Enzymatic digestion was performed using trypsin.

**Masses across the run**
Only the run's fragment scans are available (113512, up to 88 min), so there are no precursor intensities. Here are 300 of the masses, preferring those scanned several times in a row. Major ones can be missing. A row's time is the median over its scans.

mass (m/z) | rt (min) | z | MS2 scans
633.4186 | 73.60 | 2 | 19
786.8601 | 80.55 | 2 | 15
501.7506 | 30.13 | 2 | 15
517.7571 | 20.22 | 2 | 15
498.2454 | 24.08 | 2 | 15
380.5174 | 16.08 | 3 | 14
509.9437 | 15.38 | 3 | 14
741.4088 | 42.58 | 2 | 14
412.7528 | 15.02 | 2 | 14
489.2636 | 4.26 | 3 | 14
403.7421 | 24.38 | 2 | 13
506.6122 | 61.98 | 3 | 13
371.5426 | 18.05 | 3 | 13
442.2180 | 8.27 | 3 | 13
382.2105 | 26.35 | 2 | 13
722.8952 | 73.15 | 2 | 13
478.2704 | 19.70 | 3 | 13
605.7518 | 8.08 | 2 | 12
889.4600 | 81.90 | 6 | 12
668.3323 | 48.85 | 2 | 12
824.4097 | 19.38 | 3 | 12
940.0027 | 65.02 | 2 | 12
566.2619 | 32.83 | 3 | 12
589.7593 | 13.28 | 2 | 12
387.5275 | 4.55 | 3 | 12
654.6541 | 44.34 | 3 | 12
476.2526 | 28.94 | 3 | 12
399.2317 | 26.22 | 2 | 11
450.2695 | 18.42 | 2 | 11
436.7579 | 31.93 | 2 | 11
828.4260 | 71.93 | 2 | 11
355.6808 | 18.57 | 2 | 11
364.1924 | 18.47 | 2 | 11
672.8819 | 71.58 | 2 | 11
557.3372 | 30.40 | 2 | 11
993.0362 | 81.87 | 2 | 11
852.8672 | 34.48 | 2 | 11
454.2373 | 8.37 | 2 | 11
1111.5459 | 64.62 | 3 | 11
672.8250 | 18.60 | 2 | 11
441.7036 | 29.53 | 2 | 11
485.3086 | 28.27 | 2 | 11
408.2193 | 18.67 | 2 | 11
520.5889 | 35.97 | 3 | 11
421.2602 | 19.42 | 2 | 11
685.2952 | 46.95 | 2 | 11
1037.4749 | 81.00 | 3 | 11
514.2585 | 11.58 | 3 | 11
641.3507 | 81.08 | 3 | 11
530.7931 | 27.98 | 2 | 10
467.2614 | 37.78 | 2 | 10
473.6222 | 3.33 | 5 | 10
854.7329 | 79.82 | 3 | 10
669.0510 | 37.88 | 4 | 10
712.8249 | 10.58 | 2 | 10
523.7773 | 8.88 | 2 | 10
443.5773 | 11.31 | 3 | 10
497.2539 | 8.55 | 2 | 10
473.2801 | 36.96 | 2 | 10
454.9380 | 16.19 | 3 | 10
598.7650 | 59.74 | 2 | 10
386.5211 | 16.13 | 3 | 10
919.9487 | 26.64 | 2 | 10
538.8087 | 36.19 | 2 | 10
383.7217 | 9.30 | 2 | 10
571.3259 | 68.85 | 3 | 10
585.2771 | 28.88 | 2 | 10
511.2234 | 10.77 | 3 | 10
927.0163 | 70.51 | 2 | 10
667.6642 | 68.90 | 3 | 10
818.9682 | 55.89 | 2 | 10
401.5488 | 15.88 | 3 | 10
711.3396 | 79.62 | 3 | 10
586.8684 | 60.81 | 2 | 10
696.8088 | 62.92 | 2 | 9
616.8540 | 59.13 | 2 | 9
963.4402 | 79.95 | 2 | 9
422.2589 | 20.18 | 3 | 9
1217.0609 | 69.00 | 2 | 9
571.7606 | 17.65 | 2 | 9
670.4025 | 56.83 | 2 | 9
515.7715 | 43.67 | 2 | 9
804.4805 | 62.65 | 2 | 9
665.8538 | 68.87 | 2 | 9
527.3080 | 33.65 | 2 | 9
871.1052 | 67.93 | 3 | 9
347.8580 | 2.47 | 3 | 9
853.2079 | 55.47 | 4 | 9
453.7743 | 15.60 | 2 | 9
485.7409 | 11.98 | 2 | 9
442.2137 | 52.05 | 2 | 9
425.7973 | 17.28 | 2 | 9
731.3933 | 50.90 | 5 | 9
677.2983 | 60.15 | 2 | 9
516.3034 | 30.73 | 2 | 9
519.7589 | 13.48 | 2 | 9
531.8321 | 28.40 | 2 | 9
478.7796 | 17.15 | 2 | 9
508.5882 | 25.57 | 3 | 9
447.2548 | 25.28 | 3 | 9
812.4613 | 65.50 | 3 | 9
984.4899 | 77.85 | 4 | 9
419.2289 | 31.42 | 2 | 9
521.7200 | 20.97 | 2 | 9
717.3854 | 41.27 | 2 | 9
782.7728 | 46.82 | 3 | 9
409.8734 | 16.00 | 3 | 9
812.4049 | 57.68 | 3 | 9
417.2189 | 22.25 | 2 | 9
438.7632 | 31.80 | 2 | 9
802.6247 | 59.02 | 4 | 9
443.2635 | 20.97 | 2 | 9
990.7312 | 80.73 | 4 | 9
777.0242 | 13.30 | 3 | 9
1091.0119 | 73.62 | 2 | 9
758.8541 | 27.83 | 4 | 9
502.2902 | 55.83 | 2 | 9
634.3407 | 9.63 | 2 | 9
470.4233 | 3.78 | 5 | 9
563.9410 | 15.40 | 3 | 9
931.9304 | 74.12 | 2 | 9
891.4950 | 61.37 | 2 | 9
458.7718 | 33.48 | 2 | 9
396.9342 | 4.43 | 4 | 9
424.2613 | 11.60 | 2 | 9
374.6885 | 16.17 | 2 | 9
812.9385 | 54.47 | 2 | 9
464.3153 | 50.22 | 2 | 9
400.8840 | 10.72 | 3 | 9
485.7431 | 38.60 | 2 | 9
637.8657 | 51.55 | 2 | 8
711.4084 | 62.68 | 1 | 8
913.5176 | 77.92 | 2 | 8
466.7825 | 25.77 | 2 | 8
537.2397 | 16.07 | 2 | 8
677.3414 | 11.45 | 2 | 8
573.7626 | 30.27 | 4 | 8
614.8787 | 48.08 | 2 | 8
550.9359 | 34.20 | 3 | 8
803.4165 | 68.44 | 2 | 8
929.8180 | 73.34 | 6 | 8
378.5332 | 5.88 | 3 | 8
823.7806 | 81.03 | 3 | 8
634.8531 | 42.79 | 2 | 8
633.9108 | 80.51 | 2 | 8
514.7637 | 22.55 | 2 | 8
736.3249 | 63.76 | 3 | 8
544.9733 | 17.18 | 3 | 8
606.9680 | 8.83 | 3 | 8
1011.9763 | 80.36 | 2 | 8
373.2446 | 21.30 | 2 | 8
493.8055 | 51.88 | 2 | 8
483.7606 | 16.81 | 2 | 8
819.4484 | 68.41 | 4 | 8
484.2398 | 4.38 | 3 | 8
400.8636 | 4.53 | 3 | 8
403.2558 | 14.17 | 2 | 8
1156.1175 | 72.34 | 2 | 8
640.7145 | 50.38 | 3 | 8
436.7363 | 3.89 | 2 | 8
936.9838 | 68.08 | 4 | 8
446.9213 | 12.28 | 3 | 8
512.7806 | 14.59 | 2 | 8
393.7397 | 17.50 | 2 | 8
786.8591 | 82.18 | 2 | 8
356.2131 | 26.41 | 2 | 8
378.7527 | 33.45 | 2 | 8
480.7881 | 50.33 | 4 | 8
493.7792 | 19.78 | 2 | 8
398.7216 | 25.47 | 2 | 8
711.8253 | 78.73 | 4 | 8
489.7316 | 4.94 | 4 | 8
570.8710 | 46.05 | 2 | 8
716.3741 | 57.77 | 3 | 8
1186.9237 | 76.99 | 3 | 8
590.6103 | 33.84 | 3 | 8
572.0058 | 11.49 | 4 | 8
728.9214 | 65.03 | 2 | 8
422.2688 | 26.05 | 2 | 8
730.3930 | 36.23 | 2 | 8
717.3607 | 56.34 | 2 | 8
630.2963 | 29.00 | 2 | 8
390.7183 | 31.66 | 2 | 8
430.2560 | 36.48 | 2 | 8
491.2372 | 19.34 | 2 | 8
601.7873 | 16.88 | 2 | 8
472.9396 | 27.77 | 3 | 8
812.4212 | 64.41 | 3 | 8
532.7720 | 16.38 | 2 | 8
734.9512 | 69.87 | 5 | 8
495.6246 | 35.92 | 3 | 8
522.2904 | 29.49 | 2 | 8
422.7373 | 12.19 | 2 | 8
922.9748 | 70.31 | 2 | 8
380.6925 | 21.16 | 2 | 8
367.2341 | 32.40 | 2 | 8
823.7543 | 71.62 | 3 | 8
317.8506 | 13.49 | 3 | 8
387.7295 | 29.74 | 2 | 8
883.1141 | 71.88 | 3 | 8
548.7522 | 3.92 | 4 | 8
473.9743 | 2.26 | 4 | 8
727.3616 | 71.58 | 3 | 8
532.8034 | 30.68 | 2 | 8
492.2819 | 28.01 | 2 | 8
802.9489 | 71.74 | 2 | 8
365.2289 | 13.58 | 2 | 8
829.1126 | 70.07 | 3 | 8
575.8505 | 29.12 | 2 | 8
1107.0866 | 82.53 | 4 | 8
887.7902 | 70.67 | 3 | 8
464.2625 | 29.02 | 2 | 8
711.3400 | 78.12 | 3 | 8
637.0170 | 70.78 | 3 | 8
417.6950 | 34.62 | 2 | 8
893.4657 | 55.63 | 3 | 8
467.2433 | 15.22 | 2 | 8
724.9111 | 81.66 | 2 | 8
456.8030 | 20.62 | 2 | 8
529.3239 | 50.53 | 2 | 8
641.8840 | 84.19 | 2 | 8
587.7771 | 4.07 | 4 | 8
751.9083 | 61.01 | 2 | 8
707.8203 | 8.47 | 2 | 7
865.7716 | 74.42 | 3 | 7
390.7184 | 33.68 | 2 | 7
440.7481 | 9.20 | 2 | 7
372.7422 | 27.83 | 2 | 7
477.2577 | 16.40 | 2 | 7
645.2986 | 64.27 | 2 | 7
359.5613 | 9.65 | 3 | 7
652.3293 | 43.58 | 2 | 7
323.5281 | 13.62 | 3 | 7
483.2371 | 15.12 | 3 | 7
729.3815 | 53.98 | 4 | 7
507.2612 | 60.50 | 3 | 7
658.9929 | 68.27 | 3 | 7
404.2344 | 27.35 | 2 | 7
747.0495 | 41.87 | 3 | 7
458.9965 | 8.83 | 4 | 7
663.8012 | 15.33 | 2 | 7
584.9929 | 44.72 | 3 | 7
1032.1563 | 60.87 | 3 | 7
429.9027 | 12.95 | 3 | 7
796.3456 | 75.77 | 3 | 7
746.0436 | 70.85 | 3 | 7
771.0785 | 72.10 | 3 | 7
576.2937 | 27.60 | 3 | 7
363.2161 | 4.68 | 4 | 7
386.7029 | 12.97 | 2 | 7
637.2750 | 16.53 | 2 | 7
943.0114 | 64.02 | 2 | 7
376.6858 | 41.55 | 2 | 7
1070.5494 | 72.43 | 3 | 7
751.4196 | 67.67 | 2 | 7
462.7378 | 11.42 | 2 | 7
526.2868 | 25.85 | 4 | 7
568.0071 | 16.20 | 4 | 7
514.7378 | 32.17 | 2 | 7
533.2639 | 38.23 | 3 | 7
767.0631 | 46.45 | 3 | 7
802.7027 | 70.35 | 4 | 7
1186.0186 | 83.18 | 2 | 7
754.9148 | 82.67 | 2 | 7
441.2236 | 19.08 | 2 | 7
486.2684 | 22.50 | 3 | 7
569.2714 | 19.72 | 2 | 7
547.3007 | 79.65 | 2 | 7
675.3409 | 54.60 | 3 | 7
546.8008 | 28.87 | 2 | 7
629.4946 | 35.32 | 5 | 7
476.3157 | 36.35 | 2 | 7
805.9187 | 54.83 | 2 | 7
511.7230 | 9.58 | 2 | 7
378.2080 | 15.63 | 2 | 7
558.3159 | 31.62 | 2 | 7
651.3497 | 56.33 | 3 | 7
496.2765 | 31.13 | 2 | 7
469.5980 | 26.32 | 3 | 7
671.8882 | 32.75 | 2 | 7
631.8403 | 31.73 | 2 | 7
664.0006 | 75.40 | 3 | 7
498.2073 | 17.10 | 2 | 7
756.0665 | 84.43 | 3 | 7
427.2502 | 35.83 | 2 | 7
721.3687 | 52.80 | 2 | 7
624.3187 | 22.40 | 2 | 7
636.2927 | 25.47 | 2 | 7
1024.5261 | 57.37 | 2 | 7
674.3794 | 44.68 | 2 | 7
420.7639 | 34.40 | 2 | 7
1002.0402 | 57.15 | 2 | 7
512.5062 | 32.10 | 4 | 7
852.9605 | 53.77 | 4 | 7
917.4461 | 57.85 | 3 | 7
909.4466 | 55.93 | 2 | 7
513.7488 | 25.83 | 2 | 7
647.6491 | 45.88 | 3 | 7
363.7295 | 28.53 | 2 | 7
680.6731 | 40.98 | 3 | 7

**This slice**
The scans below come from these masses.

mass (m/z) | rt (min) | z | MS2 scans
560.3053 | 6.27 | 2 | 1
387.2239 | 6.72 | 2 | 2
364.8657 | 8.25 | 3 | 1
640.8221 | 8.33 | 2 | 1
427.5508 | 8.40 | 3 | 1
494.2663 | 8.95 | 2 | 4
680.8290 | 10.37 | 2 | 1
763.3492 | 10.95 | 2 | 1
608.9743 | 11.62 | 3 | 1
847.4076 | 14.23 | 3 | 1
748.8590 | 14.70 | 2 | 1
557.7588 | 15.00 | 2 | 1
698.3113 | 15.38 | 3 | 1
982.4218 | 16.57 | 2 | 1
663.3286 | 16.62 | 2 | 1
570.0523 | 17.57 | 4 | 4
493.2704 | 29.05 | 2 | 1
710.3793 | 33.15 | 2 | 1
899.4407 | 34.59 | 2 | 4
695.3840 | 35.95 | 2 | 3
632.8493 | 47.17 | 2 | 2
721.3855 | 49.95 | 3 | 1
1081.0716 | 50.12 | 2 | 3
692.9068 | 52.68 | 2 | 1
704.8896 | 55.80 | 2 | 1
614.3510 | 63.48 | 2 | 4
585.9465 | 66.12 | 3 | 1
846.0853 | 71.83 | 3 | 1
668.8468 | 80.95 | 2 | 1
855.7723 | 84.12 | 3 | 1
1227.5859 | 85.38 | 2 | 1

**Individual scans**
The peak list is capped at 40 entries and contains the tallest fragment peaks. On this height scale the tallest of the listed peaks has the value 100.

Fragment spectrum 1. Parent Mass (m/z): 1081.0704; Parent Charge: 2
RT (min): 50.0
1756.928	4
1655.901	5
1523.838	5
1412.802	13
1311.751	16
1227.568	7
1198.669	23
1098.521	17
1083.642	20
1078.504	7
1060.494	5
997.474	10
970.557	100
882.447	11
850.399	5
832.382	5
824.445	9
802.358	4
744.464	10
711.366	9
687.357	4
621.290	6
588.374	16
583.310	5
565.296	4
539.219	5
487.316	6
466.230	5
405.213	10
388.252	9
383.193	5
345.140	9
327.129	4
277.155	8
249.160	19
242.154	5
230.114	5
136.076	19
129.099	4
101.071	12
Matched peaks: y3 (388.252), y4 (487.316), y5 (588.374), y7 (744.464), y9 (970.557), y10 (1083.642), y11 (1198.669), y12 (1311.751), y13 (1412.802), y15 (1655.901), y16 (1756.928), b2 (277.155), b3 (405.213), b5 (621.290), b7 (850.399), b9 (1078.504), y14-NH3 (1523.838), b7-H2O (832.382), b9-H2O (1060.494), a2 (249.160), int. QT (230.114), int. QTD-H2O (327.129), int. QTD (345.140), int. PEGV (383.193), int. PEGVTV (583.310), imm(Q) (101.071), imm(Y) (136.076)
Top hit: YIQTDQTLDIPEGVTVQIK
Reliability: firm, 99%

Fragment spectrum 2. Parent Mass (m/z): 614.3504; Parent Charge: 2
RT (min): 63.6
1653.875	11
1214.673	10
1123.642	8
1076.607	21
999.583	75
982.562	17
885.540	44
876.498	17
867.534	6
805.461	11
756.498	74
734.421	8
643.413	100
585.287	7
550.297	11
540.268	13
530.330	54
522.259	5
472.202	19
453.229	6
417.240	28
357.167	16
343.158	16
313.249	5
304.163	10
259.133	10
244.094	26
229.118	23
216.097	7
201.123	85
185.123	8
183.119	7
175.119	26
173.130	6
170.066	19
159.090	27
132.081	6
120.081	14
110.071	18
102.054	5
Matched peaks: y1 (175.119), y2 (304.163), y4 (530.330), y5 (643.413), y6 (756.498), y7 (885.540), y8 (999.583), b2 (229.118), b3 (343.158), b4 (472.202), b5 (585.287), y7-H2O (867.534), y8-NH3 (982.562), a2 (201.123), int. NE-CO (216.097), int. NE (244.094), imm(E) (102.054)
Top hit: DLNELLLLER
Reliability: firm, 99%

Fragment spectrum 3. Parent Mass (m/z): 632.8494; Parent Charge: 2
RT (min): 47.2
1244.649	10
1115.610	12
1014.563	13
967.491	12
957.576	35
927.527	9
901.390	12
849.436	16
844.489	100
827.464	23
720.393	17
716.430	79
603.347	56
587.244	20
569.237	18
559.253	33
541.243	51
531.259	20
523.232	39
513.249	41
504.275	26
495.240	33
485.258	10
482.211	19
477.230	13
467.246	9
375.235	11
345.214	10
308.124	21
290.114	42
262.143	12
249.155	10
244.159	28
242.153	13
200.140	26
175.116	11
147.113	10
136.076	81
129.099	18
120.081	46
Matched peaks: y1 (175.116), y3 (375.235), y4 (504.275), y5 (603.347), y6 (716.430), y7 (844.489), y8 (957.576), b3 (308.124), y7-NH3 (827.464), b3-H2O (290.114), b5-H2O (531.259), imm(Y) (136.076)
Top hit: GSYLQLVEISR
Reliability: firm, 99%

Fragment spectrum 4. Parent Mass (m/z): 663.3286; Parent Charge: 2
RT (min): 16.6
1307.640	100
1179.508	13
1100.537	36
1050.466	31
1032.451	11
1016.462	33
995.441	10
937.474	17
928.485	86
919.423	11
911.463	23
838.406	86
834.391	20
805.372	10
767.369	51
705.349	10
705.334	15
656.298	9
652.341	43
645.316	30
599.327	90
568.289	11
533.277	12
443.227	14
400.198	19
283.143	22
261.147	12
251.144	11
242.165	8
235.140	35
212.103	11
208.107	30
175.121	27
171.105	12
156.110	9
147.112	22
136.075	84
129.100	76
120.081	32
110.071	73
Matched peaks: y1 (175.121), y6 (652.341), y7 (767.369), y8 (838.406), y9 (937.474), y10 (1100.537), b2-H2O (208.107), b6-H2O (656.298), imm(Y) (136.075)
Top hit: QPYVAN(deam)GYIGSR
Reliability: firm, 99%

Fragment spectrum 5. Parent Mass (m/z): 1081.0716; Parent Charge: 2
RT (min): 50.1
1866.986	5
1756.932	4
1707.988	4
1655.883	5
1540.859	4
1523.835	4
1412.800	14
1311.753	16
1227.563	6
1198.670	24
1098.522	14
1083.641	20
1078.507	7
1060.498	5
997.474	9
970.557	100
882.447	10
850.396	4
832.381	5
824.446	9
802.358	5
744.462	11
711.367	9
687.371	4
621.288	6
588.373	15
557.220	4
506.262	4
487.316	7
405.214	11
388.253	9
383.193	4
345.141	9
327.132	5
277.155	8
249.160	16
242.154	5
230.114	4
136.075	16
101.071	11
The same precursor as scan 1 and at about the same time. Recurring here: scan 1's y7, y9, y10, y11, y12, y13, y15 and y16.
Matched peaks: y3 (388.253), y5 (588.373), y7 (744.462), y9 (970.557), y10 (1083.641), y11 (1198.670), y12 (1311.753), y13 (1412.800), y14 (1540.859), y15 (1655.883), y16 (1756.932), b2 (277.155), b3 (405.214), b4 (506.262), b5 (621.288), b7 (850.396), b9 (1078.507), y14-NH3 (1523.835), y17-H2O (1866.986), b7-H2O (832.381), b9-H2O (1060.498), a2 (249.160), int. QT (230.114), int. QTD-H2O (327.132), int. QTD (345.141), int. PEGV (383.193), imm(Q) (101.071), imm(Y) (136.075)
Top hit: YIQTDQTLDIPEGVTVQIK
Reliability: firm, 99%

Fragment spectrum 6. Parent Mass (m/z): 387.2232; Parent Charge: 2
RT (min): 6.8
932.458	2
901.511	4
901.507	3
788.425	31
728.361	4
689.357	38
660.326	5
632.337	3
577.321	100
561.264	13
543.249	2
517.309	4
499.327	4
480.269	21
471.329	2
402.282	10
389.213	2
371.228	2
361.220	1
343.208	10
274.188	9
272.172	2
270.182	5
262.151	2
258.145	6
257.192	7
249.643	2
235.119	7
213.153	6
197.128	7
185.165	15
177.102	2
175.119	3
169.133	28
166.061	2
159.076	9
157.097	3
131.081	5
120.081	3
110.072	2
Matched peaks: y1 (175.119), y2 (272.172), y3 (343.208), y4 (480.269), y5 (577.321), b2 (197.128), a2 (169.133), int. PH (235.119), imm(H) (110.072)
Top hit: PVPHAPR
Reliability: firm, 98%

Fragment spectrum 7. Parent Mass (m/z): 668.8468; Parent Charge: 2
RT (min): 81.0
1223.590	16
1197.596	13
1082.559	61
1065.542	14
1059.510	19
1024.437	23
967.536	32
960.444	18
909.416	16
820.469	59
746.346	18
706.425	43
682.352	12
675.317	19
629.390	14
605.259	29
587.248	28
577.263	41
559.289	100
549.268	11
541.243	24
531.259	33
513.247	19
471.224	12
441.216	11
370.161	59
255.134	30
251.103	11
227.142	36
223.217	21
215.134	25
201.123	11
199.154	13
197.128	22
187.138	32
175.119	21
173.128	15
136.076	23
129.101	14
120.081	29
Matched peaks: y1 (175.119), y6 (706.425), y7 (820.469), y8 (967.536), y9 (1082.559), y10 (1197.596), b2 (255.134), b3 (370.161), y9-NH3 (1065.542), a2 (227.142), imm(F) (120.081)
Top hit: (+26)-IDDFNFGTLLR
Reliability: fair, 80%

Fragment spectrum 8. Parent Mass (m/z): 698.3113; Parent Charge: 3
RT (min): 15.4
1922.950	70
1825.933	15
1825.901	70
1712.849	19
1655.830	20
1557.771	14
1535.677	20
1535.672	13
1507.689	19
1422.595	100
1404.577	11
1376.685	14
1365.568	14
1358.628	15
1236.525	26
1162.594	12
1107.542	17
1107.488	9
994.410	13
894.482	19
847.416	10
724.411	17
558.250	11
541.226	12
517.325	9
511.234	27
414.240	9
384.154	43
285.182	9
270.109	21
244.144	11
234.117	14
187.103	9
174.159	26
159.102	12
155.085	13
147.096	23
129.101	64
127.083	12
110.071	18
Matched peaks: y6 (558.250), b8 (994.410), b9 (1107.488), b10 (1236.525), b11 (1365.568), b12 (1422.595), b13 (1535.677), y6-NH3 (541.226), b12-H2O (1404.577), a13 (1507.689), int. PGD (270.109), int. PGDN (384.154), imm(H) (110.071)
Top hit: SVEM(ox)HHEQLEEGLPGDNVG
Reliability: good, 90%

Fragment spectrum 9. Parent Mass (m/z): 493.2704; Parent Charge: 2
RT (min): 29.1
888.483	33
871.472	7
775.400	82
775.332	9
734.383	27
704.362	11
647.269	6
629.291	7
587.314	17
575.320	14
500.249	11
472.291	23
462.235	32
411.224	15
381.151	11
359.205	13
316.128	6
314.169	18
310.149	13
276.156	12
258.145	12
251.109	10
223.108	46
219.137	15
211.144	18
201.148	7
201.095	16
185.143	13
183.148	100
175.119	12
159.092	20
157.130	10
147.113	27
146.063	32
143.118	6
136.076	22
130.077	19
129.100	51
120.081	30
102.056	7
Matched peaks: y1 (147.113), y2 (276.156), y3 (462.235), y4 (575.320), y5 (704.362), y6 (775.400), y7 (888.483), b2 (211.144), b4 (411.224), y2-H2O (258.145), a2 (183.148), int. IAE (314.169), int. WE (316.128), int. AEIW (500.249), imm(E) (102.056), imm(W) (159.092)
Top hit: PIAEIWEK
Reliability: firm, 99%

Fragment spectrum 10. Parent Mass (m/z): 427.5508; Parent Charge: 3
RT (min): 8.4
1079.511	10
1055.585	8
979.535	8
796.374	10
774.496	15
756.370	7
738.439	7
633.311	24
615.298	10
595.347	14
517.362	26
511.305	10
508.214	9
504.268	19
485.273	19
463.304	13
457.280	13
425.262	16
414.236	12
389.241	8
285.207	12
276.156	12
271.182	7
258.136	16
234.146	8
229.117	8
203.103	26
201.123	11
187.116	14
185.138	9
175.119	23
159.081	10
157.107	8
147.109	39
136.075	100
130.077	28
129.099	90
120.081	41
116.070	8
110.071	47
Matched peaks: y2 (276.156), y3 (389.241), y4 (504.268), y5 (633.311), y6 (796.374), b4 (414.236), b5 (485.273), y5-H2O (615.298), a5 (457.280), imm(Y) (136.075)
Top hit: KVDAAYEDLEK
Reliability: firm, 99%

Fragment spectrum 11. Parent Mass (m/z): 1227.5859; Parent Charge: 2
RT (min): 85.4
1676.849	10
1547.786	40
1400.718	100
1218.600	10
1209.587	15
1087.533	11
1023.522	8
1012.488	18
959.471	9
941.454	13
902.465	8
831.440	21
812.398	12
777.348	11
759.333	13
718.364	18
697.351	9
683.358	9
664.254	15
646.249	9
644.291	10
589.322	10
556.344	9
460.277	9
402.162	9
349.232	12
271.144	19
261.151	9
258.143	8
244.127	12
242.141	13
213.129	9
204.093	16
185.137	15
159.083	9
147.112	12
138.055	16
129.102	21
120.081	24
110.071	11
Matched peaks: y1 (147.112), y4 (460.277), y5 (589.322), y6 (718.364), y7 (831.440), y12 (1400.718), y13 (1547.786), y14 (1676.849), y17^2 (959.471), b7 (664.254), b8 (777.348), y1-H2O (129.102), y2-H2O (258.143), y20-NH3^2 (1087.533), b7-H2O (646.249), b8-H2O (759.333), int. PTEEIL (683.358), imm(F) (120.081)
Top hit: DFDGTGALEFPTEEILEEAIEK isolated at M+1
Reliability: good, 90%

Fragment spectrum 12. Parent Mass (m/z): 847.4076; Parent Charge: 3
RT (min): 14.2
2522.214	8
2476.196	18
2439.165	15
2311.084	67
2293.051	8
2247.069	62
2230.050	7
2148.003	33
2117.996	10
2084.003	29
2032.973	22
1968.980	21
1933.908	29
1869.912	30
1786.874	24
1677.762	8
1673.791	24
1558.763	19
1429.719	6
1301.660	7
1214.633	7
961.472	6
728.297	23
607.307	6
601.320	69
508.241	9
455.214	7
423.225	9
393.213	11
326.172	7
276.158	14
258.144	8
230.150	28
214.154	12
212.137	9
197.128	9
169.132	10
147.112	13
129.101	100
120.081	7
Matched peaks: y1 (147.112), y2 (276.158), y3 (423.225), y8 (961.472), y10 (1214.633), y11 (1301.660), y12 (1429.719), y13 (1558.763), y14 (1673.791), y15 (1786.874), y16 (1933.908), y17 (2032.973), y18 (2148.003), y19 (2311.084), y20 (2439.165), b2 (230.150), b3 (393.213), b4 (508.241), b5 (607.307), b18 (2117.996), y1-H2O (129.101), y2-H2O (258.144), y16-CH4SO (1869.912), y17-CH4SO (1968.980), y18-CH4SO (2084.003), y19-H2O (2293.051), b2-H2O (212.137), b19-H2O (2247.069), imm(F) (120.081)
Top hit: TKYDVM(ox)IDEQSPRPNQQAFEK
Reliability: firm, 99%

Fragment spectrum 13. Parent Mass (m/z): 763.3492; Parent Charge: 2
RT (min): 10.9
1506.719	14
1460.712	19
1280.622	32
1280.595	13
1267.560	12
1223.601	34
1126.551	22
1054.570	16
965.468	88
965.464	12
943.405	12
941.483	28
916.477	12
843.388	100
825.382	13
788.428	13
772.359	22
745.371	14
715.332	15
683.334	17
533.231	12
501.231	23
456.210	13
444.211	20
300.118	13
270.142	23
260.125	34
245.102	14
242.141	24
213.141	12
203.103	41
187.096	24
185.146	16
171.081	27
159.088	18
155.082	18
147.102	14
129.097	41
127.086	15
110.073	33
Matched peaks: y9 (965.468), b3-H2O (300.118), a2 (203.103)
Top hit: TESGWPSQGQTYGK
Reliability: tentative, 60%

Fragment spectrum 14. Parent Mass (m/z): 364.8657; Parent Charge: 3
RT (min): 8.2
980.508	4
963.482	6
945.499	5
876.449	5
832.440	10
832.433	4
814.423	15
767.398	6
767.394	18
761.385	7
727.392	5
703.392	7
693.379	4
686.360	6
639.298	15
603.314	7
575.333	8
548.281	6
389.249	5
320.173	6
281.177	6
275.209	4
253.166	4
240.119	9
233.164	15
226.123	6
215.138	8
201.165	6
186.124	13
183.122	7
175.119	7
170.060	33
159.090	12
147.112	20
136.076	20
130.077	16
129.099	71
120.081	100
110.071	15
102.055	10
Matched peaks: y1 (147.112), y2 (275.209), y3 (389.249), y4 (575.333), y5 (703.392), y6 (832.433), y5-NH3 (686.360), y6-H2O (814.423), a2 (233.164), imm(E) (102.055), imm(F) (120.081), imm(W) (159.090)
Top hit: FIEQWNKK
Reliability: firm, 99%

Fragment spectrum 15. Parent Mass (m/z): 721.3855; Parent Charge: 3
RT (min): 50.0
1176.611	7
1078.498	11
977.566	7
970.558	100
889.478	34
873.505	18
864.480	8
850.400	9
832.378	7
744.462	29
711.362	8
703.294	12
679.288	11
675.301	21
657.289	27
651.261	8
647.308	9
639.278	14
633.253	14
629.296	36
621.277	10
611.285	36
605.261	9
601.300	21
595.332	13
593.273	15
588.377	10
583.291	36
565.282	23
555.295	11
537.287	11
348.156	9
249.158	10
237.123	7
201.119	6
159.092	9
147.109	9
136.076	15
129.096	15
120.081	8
Matched peaks: y5 (588.377), y7 (744.462), y8 (873.505), y9 (970.558), b5 (621.277), b7 (850.400), b9 (1078.498), b7-H2O (832.378), a2 (249.158), imm(Y) (136.076)
Top hit: YIQTDQTLDIPEGVTVQIK isolated at M+1
Reliability: good, 90%

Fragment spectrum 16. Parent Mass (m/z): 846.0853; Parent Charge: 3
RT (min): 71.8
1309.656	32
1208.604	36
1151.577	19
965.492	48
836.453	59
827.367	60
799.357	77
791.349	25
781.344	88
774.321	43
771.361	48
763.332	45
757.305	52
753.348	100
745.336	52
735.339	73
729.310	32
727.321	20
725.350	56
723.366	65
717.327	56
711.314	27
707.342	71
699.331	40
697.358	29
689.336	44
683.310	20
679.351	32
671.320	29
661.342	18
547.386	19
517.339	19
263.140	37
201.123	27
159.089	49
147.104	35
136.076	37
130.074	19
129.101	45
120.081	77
Matched peaks: y7 (723.366), y8 (836.453), y9 (965.492), y10 (1151.577), y11 (1208.604), y12 (1309.656), imm(Y) (136.076), imm(W) (159.089)
Top hit: EGAGIVVAMGENVTGWEIGDYAGIK
Reliability: good, 90%

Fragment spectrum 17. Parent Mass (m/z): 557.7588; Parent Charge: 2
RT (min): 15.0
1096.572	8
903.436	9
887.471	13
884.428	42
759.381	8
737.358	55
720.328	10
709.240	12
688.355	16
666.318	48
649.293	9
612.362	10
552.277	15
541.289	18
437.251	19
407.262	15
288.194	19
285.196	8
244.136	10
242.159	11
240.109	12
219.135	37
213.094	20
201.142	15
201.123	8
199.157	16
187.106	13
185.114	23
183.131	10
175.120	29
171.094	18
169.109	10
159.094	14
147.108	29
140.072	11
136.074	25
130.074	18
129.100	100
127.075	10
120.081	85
Matched peaks: y1 (175.120), y3 (437.251), y4 (552.277), y5 (666.318), y6 (737.358), y7 (884.428), y5-NH3 (649.293), y6-NH3 (720.328), imm(F) (120.081), imm(Y) (136.074)
Top hit: ETFANDYVR
Reliability: firm, 99%

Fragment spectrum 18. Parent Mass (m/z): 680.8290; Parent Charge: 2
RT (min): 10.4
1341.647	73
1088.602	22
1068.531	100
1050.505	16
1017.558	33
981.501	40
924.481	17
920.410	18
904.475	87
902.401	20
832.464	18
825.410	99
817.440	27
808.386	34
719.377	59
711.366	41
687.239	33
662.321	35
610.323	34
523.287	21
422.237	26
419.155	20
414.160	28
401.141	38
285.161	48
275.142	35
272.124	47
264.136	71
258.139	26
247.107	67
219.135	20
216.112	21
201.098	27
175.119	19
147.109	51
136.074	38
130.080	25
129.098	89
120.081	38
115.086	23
Matched peaks: y3 (422.237), y4 (523.287), y5 (610.323), y6 (711.366), y7 (825.410), y8 (924.481), y9 (981.501), y10 (1068.531), y7-NH3 (808.386), b4-NH3 (419.155), b9-H2O (920.410), a2 (264.136), imm(F) (120.081), imm(Y) (136.074)
Top hit: QYSGVNTSTFQK isolated at M+1
Reliability: firm, 99%

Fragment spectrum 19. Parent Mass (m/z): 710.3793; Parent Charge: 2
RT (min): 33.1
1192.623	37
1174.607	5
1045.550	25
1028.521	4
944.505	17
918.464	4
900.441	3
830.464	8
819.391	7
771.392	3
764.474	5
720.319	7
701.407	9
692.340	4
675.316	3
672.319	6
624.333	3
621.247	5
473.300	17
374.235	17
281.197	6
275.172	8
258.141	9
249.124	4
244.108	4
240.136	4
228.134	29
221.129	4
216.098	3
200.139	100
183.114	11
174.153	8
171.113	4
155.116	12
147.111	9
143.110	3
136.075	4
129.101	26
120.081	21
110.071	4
Matched peaks: y1 (147.111), y2 (275.172), y3 (374.235), y4 (473.300), y6 (701.407), y7 (830.464), y8 (944.505), y9 (1045.550), y10 (1192.623), b2 (228.134), y1-H2O (129.101), y2-NH3 (258.141), y10-H2O (1174.607), b9-H2O (1028.521), a2 (200.139), int. TN (216.098), int. FT-CO (221.129), int. FT (249.124), imm(F) (120.081)
Top hit: NIFTNEEVVVQK
Reliability: firm, 99%

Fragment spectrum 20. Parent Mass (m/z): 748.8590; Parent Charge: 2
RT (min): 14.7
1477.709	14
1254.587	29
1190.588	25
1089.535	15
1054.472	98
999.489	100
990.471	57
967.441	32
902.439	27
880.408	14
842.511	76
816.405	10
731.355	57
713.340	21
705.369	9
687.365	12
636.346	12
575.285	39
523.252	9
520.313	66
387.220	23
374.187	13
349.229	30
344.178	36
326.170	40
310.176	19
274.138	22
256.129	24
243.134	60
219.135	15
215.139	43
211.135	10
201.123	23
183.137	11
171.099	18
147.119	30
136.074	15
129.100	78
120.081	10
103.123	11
Matched peaks: y5 (523.252), y8 (880.408), y9 (967.441), y10 (1054.472), y12 (1254.587), b2 (243.134), b3 (344.178), y2-NH3 (201.123), y7-CH4SO (687.365), y8-CH4SO (816.405), y10-CH4SO (990.471), y11-CH4SO (1089.535), y12-CH4SO (1190.588), b3-H2O (326.170), a2 (215.139), int. VSS-H2O (256.129), int. VSS (274.138)
Top hit: IETVSSEDLM(ox)ASAK
Reliability: firm, 99%

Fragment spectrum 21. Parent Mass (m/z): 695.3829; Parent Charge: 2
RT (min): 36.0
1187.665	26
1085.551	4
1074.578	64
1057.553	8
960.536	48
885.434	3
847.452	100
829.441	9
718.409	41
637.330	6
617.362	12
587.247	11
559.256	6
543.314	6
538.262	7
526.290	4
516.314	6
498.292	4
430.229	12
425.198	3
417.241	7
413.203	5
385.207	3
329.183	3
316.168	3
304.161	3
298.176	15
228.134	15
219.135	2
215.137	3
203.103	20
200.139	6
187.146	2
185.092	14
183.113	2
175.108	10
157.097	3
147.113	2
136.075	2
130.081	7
Matched peaks: y2 (304.161), y3 (417.241), y4 (516.314), y5 (617.362), y6 (718.409), y7 (847.452), y8 (960.536), y9 (1074.578), y10 (1187.665), b2 (203.103), b4 (430.229), b5 (543.314), y7-H2O (829.441), y9-NH3 (1057.553), b2-H2O (185.092), b3-H2O (298.176), b4-NH3 (413.203), b5-NH3 (526.290), a2 (175.108), int. LN-CO (200.139), int. LN (228.134), int. TLN (329.183)
Top hit: TTLNIETTVIER
Reliability: firm, 99%

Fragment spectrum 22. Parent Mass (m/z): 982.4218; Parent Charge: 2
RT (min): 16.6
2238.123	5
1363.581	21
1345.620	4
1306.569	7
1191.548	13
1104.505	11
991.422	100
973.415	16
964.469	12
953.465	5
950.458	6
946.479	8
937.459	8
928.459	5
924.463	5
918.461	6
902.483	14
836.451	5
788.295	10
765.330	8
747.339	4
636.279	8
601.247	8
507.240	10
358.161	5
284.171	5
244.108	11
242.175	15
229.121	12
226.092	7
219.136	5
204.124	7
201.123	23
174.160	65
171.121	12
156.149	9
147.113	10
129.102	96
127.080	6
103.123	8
Matched peaks: y1 (147.113), y5 (507.240), y6 (636.279), y7 (765.330), y9 (991.422), y10 (1104.505), y11 (1191.548), y12 (1306.569), y13 (1363.581), b2 (229.121), b3 (358.161), b5 (601.247), b9 (973.415), y1-H2O (129.102), a2 (201.123)
Top hit: DIENEGDSLPEEESTN(deam)GK
Reliability: good, 85%

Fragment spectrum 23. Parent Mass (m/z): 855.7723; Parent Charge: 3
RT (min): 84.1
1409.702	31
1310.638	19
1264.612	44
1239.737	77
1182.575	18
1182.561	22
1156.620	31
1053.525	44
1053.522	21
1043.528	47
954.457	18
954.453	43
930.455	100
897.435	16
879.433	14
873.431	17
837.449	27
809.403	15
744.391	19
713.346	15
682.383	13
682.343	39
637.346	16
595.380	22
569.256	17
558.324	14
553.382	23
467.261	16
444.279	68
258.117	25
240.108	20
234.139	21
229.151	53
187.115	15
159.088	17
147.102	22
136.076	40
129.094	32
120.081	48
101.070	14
Matched peaks: y4 (444.279), y7 (744.391), y8 (873.431), y9 (930.455), y10 (1043.528), y11 (1156.620), b5 (569.256), b6 (682.343), b8 (897.435), b9 (954.453), b10 (1053.522), b11 (1182.561), b12 (1310.638), b13 (1409.702), b8-H2O (879.433), imm(Q) (101.070)
Top hit: DPVEQISQGVEQVILGEDGQPLSK
Reliability: firm, 98%

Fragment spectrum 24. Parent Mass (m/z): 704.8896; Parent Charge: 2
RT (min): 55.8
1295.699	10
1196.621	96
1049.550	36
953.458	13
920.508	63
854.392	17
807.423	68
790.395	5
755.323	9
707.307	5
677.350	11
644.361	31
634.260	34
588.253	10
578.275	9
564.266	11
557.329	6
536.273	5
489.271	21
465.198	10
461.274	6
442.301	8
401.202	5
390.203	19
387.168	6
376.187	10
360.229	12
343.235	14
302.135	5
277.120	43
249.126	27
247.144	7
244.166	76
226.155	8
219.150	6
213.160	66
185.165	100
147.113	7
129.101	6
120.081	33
Matched peaks: y1 (147.113), y2 (244.166), y3 (343.235), y4 (442.301), y5 (557.329), y6 (644.361), y7 (807.423), y8 (920.508), y9 (1049.550), y10 (1196.621), y11 (1295.699), b2 (213.160), b3 (360.229), b4 (489.271), y1-H2O (129.101), y2-H2O (226.155), y7-NH3 (790.395), a2 (185.165), a4 (461.274), int. VF-CO (219.150), int. VF (247.144), int. FE (277.120), int. SDV (302.135), int. VFE (376.187), int. FEL (390.203), int. SDVV (401.202), int. YSDV (465.198), imm(F) (120.081)
Top hit: IVFELYSDVVPK
Reliability: firm, 99%

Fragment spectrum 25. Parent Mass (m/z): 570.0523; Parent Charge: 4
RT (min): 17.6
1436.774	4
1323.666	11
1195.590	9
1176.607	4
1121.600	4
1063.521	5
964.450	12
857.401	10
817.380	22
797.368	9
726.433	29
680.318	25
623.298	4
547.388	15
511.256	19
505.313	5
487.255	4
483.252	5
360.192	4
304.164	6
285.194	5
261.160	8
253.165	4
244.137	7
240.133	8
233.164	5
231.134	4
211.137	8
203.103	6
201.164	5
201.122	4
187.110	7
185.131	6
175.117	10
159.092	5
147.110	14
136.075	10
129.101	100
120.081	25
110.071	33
Matched peaks: y1 (147.110), y7 (623.298), y8 (680.318), y9 (817.380), y10 (964.450), y11 (1063.521), y12 (1176.607), y13 (1323.666), y14 (1436.774), y1-H2O (129.101), y2-NH3 (231.134), y3-H2O^2 (159.092), y4-NH3^2 (203.103), b2-H2O (240.133), b4-H2O (483.252), int. KKDD (487.255), imm(H) (110.071), imm(F) (120.081)
Top hit: EKKDDKPLFLVFHGGSGSSTK
Reliability: good, 90%

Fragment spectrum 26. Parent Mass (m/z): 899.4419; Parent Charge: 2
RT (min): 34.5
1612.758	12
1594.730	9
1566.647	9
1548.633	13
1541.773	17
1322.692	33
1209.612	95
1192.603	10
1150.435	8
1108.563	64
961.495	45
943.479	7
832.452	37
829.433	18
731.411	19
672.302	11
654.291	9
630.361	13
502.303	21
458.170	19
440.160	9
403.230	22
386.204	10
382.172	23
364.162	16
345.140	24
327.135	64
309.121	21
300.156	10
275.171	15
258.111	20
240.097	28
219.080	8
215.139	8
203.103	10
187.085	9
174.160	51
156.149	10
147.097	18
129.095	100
Matched peaks: y3 (275.171), y4 (403.230), y5 (502.303), y6 (630.361), y7 (731.411), y8 (832.452), y9 (961.495), y10 (1108.563), y11 (1209.612), y12 (1322.692), b2 (258.111), b3 (345.140), y4-NH3 (386.204), y9-H2O (943.479), b2-H2O (240.097), b4-H2O (458.170), b6-H2O (672.302), int. TT (203.103), int. LT (215.139), int. SM (219.080)
Top hit: EQSMLTFETTQVQGAK
Reliability: firm, 99%

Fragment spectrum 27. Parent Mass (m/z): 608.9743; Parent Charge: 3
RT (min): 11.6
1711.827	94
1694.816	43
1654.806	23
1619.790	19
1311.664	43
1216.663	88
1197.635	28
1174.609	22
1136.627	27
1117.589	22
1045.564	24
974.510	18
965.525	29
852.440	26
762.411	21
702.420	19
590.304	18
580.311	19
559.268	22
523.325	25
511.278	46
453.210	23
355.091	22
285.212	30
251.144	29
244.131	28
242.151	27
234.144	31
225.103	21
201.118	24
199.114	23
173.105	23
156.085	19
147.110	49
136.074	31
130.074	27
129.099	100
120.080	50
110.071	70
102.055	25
Matched peaks: y2 (234.144), y6 (702.420), y9 (1045.564), y10 (1174.609), y11 (1311.664), y14 (1654.806), y15 (1711.827), imm(E) (102.055), imm(H) (110.071)
Top hit: LGDEVHENTQNQLLSK
Reliability: good, 90%

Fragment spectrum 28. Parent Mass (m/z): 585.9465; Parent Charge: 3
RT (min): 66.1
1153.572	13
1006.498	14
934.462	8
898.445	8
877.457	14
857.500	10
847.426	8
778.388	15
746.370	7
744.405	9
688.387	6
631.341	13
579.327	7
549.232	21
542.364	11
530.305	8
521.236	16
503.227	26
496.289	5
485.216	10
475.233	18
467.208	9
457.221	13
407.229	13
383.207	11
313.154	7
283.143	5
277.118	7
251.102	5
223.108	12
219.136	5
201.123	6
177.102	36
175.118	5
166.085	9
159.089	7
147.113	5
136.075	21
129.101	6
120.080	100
Matched peaks: y1 (147.113), y3 (407.229), y6 (778.388), y7 (877.457), y8 (1006.498), y9 (1153.572), y1-H2O (129.101), a2 (177.102), int. SY-CO (223.108), int. SY (251.102), int. FE (277.118), int. SHPY (485.216), imm(F) (120.080), imm(Y) (136.075)
Top hit: GFFSYFEVFSHPYK isolated at M+1
Reliability: good, 90%

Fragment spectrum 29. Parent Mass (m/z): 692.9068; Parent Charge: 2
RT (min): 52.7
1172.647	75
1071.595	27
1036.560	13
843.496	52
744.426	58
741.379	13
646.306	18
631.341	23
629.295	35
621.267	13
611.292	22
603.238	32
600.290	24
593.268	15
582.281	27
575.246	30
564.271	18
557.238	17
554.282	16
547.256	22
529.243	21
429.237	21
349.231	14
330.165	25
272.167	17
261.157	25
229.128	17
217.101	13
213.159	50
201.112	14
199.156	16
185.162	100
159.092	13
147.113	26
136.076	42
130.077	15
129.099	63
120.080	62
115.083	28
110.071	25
Matched peaks: y1 (147.113), y2 (261.157), y5 (631.341), y6 (744.426), y7 (843.496), y9 (1071.595), y10 (1172.647), b2 (213.159), b4 (429.237), a2 (185.162), int. LTD (330.165)
Top hit: VLTDLVLEQINK
Reliability: firm, 99%

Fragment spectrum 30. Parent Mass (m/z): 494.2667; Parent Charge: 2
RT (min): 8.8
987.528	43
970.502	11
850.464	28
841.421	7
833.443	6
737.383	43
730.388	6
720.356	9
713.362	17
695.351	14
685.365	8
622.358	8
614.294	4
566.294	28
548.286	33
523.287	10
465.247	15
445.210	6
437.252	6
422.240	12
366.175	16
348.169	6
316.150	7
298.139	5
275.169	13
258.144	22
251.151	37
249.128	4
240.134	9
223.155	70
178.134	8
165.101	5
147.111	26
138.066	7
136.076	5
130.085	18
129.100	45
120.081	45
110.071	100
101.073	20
Matched peaks: y1 (147.111), y2 (275.169), y3 (422.240), y4 (523.287), y5 (622.358), y6 (737.383), y7 (850.464), b2 (251.151), b3 (366.175), b4 (465.247), b5 (566.294), b6 (713.362), b7 (841.421), y1-NH3 (130.085), y2-NH3 (258.144), y6-NH3 (720.356), y7-NH3 (833.443), b3-H2O (348.169), b5-H2O (548.286), b6-H2O (695.351), a2 (223.155), a4 (437.252), a6 (685.365), precursor (987.528), int. DVT-H2O (298.139), int. DVT (316.150), imm(H) (110.071), imm(F) (120.081)
Top hit: HIDVTFQK
Reliability: firm, 99%

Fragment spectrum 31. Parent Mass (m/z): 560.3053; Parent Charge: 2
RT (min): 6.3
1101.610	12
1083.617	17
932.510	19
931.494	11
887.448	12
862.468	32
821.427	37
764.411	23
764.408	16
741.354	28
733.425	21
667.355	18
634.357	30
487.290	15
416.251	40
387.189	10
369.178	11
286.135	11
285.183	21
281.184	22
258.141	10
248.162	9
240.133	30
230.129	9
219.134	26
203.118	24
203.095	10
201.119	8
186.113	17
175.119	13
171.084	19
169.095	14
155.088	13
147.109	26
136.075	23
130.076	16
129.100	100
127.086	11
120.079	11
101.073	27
Matched peaks: y2 (248.162), y4 (416.251), y5 (487.290), y6 (634.357), y7 (733.425), y8 (862.468), b3 (387.189), b2-H2O (240.133), b3-H2O (369.178), imm(F) (120.079)
Top hit: EKEVFAPATK
Reliability: firm, 99%

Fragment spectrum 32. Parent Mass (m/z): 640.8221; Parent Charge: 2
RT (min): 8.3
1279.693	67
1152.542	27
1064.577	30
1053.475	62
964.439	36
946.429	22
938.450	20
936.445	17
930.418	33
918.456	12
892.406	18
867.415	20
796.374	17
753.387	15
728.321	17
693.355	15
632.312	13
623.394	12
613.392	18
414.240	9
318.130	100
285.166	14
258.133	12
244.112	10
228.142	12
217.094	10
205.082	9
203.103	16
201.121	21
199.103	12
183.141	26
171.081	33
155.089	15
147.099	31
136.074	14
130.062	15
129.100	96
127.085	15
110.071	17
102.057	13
Matched peaks: y6 (796.374), y7 (867.415), y8 (938.450), y9 (1053.475), y10 (1152.542), b4 (414.240), b8 (892.406), precursor-NH3^2 (632.312), imm(E) (102.057), imm(Y) (136.074)
Top hit: KVDAAYEDLEK
Reliability: firm, 99%

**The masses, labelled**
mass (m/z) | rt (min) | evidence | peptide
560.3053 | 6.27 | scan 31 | EKEVFAPATK
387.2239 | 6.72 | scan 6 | PVPHAPR
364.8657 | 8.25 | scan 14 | FIEQWNKK
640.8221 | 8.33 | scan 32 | KVDAAYEDLEK
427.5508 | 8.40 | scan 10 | KVDAAYEDLEK
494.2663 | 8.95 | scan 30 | HIDVTFQK
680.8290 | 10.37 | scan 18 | QYSGVNTSTFQK isolated at M+1
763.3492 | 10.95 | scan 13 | TESGWPSQGQTYGK (uncertain)
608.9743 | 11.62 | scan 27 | LGDEVHENTQNQLLSK
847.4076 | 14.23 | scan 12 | TKYDVM(ox)IDEQSPRPNQQAFEK
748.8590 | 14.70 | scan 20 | IETVSSEDLM(ox)ASAK
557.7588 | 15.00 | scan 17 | ETFANDYVR
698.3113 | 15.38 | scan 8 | SVEM(ox)HHEQLEEGLPGDNVG
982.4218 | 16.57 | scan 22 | DIENEGDSLPEEESTN(deam)GK
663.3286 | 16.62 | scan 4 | QPYVAN(deam)GYIGSR
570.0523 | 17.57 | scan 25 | EKKDDKPLFLVFHGGSGSSTK
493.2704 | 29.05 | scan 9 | PIAEIWEK
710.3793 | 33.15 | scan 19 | NIFTNEEVVVQK
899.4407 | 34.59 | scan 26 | EQSMLTFETTQVQGAK
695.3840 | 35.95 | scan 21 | TTLNIETTVIER
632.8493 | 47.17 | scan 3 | GSYLQLVEISR
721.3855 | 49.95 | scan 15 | YIQTDQTLDIPEGVTVQIK isolated at M+1
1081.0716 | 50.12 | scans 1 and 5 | YIQTDQTLDIPEGVTVQIK
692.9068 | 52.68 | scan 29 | VLTDLVLEQINK
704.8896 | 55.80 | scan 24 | IVFELYSDVVPK
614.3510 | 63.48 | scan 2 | DLNELLLLER
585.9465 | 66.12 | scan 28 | GFFSYFEVFSHPYK isolated at M+1
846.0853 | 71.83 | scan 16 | EGAGIVVAMGENVTGWEIGDYAGIK
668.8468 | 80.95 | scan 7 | (+26)-IDDFNFGTLLR (uncertain)
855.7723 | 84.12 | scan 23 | DPVEQISQGVEQVILGEDGQPLSK
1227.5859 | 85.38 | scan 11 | DFDGTGALEFPTEEILEEAIEK isolated at M+1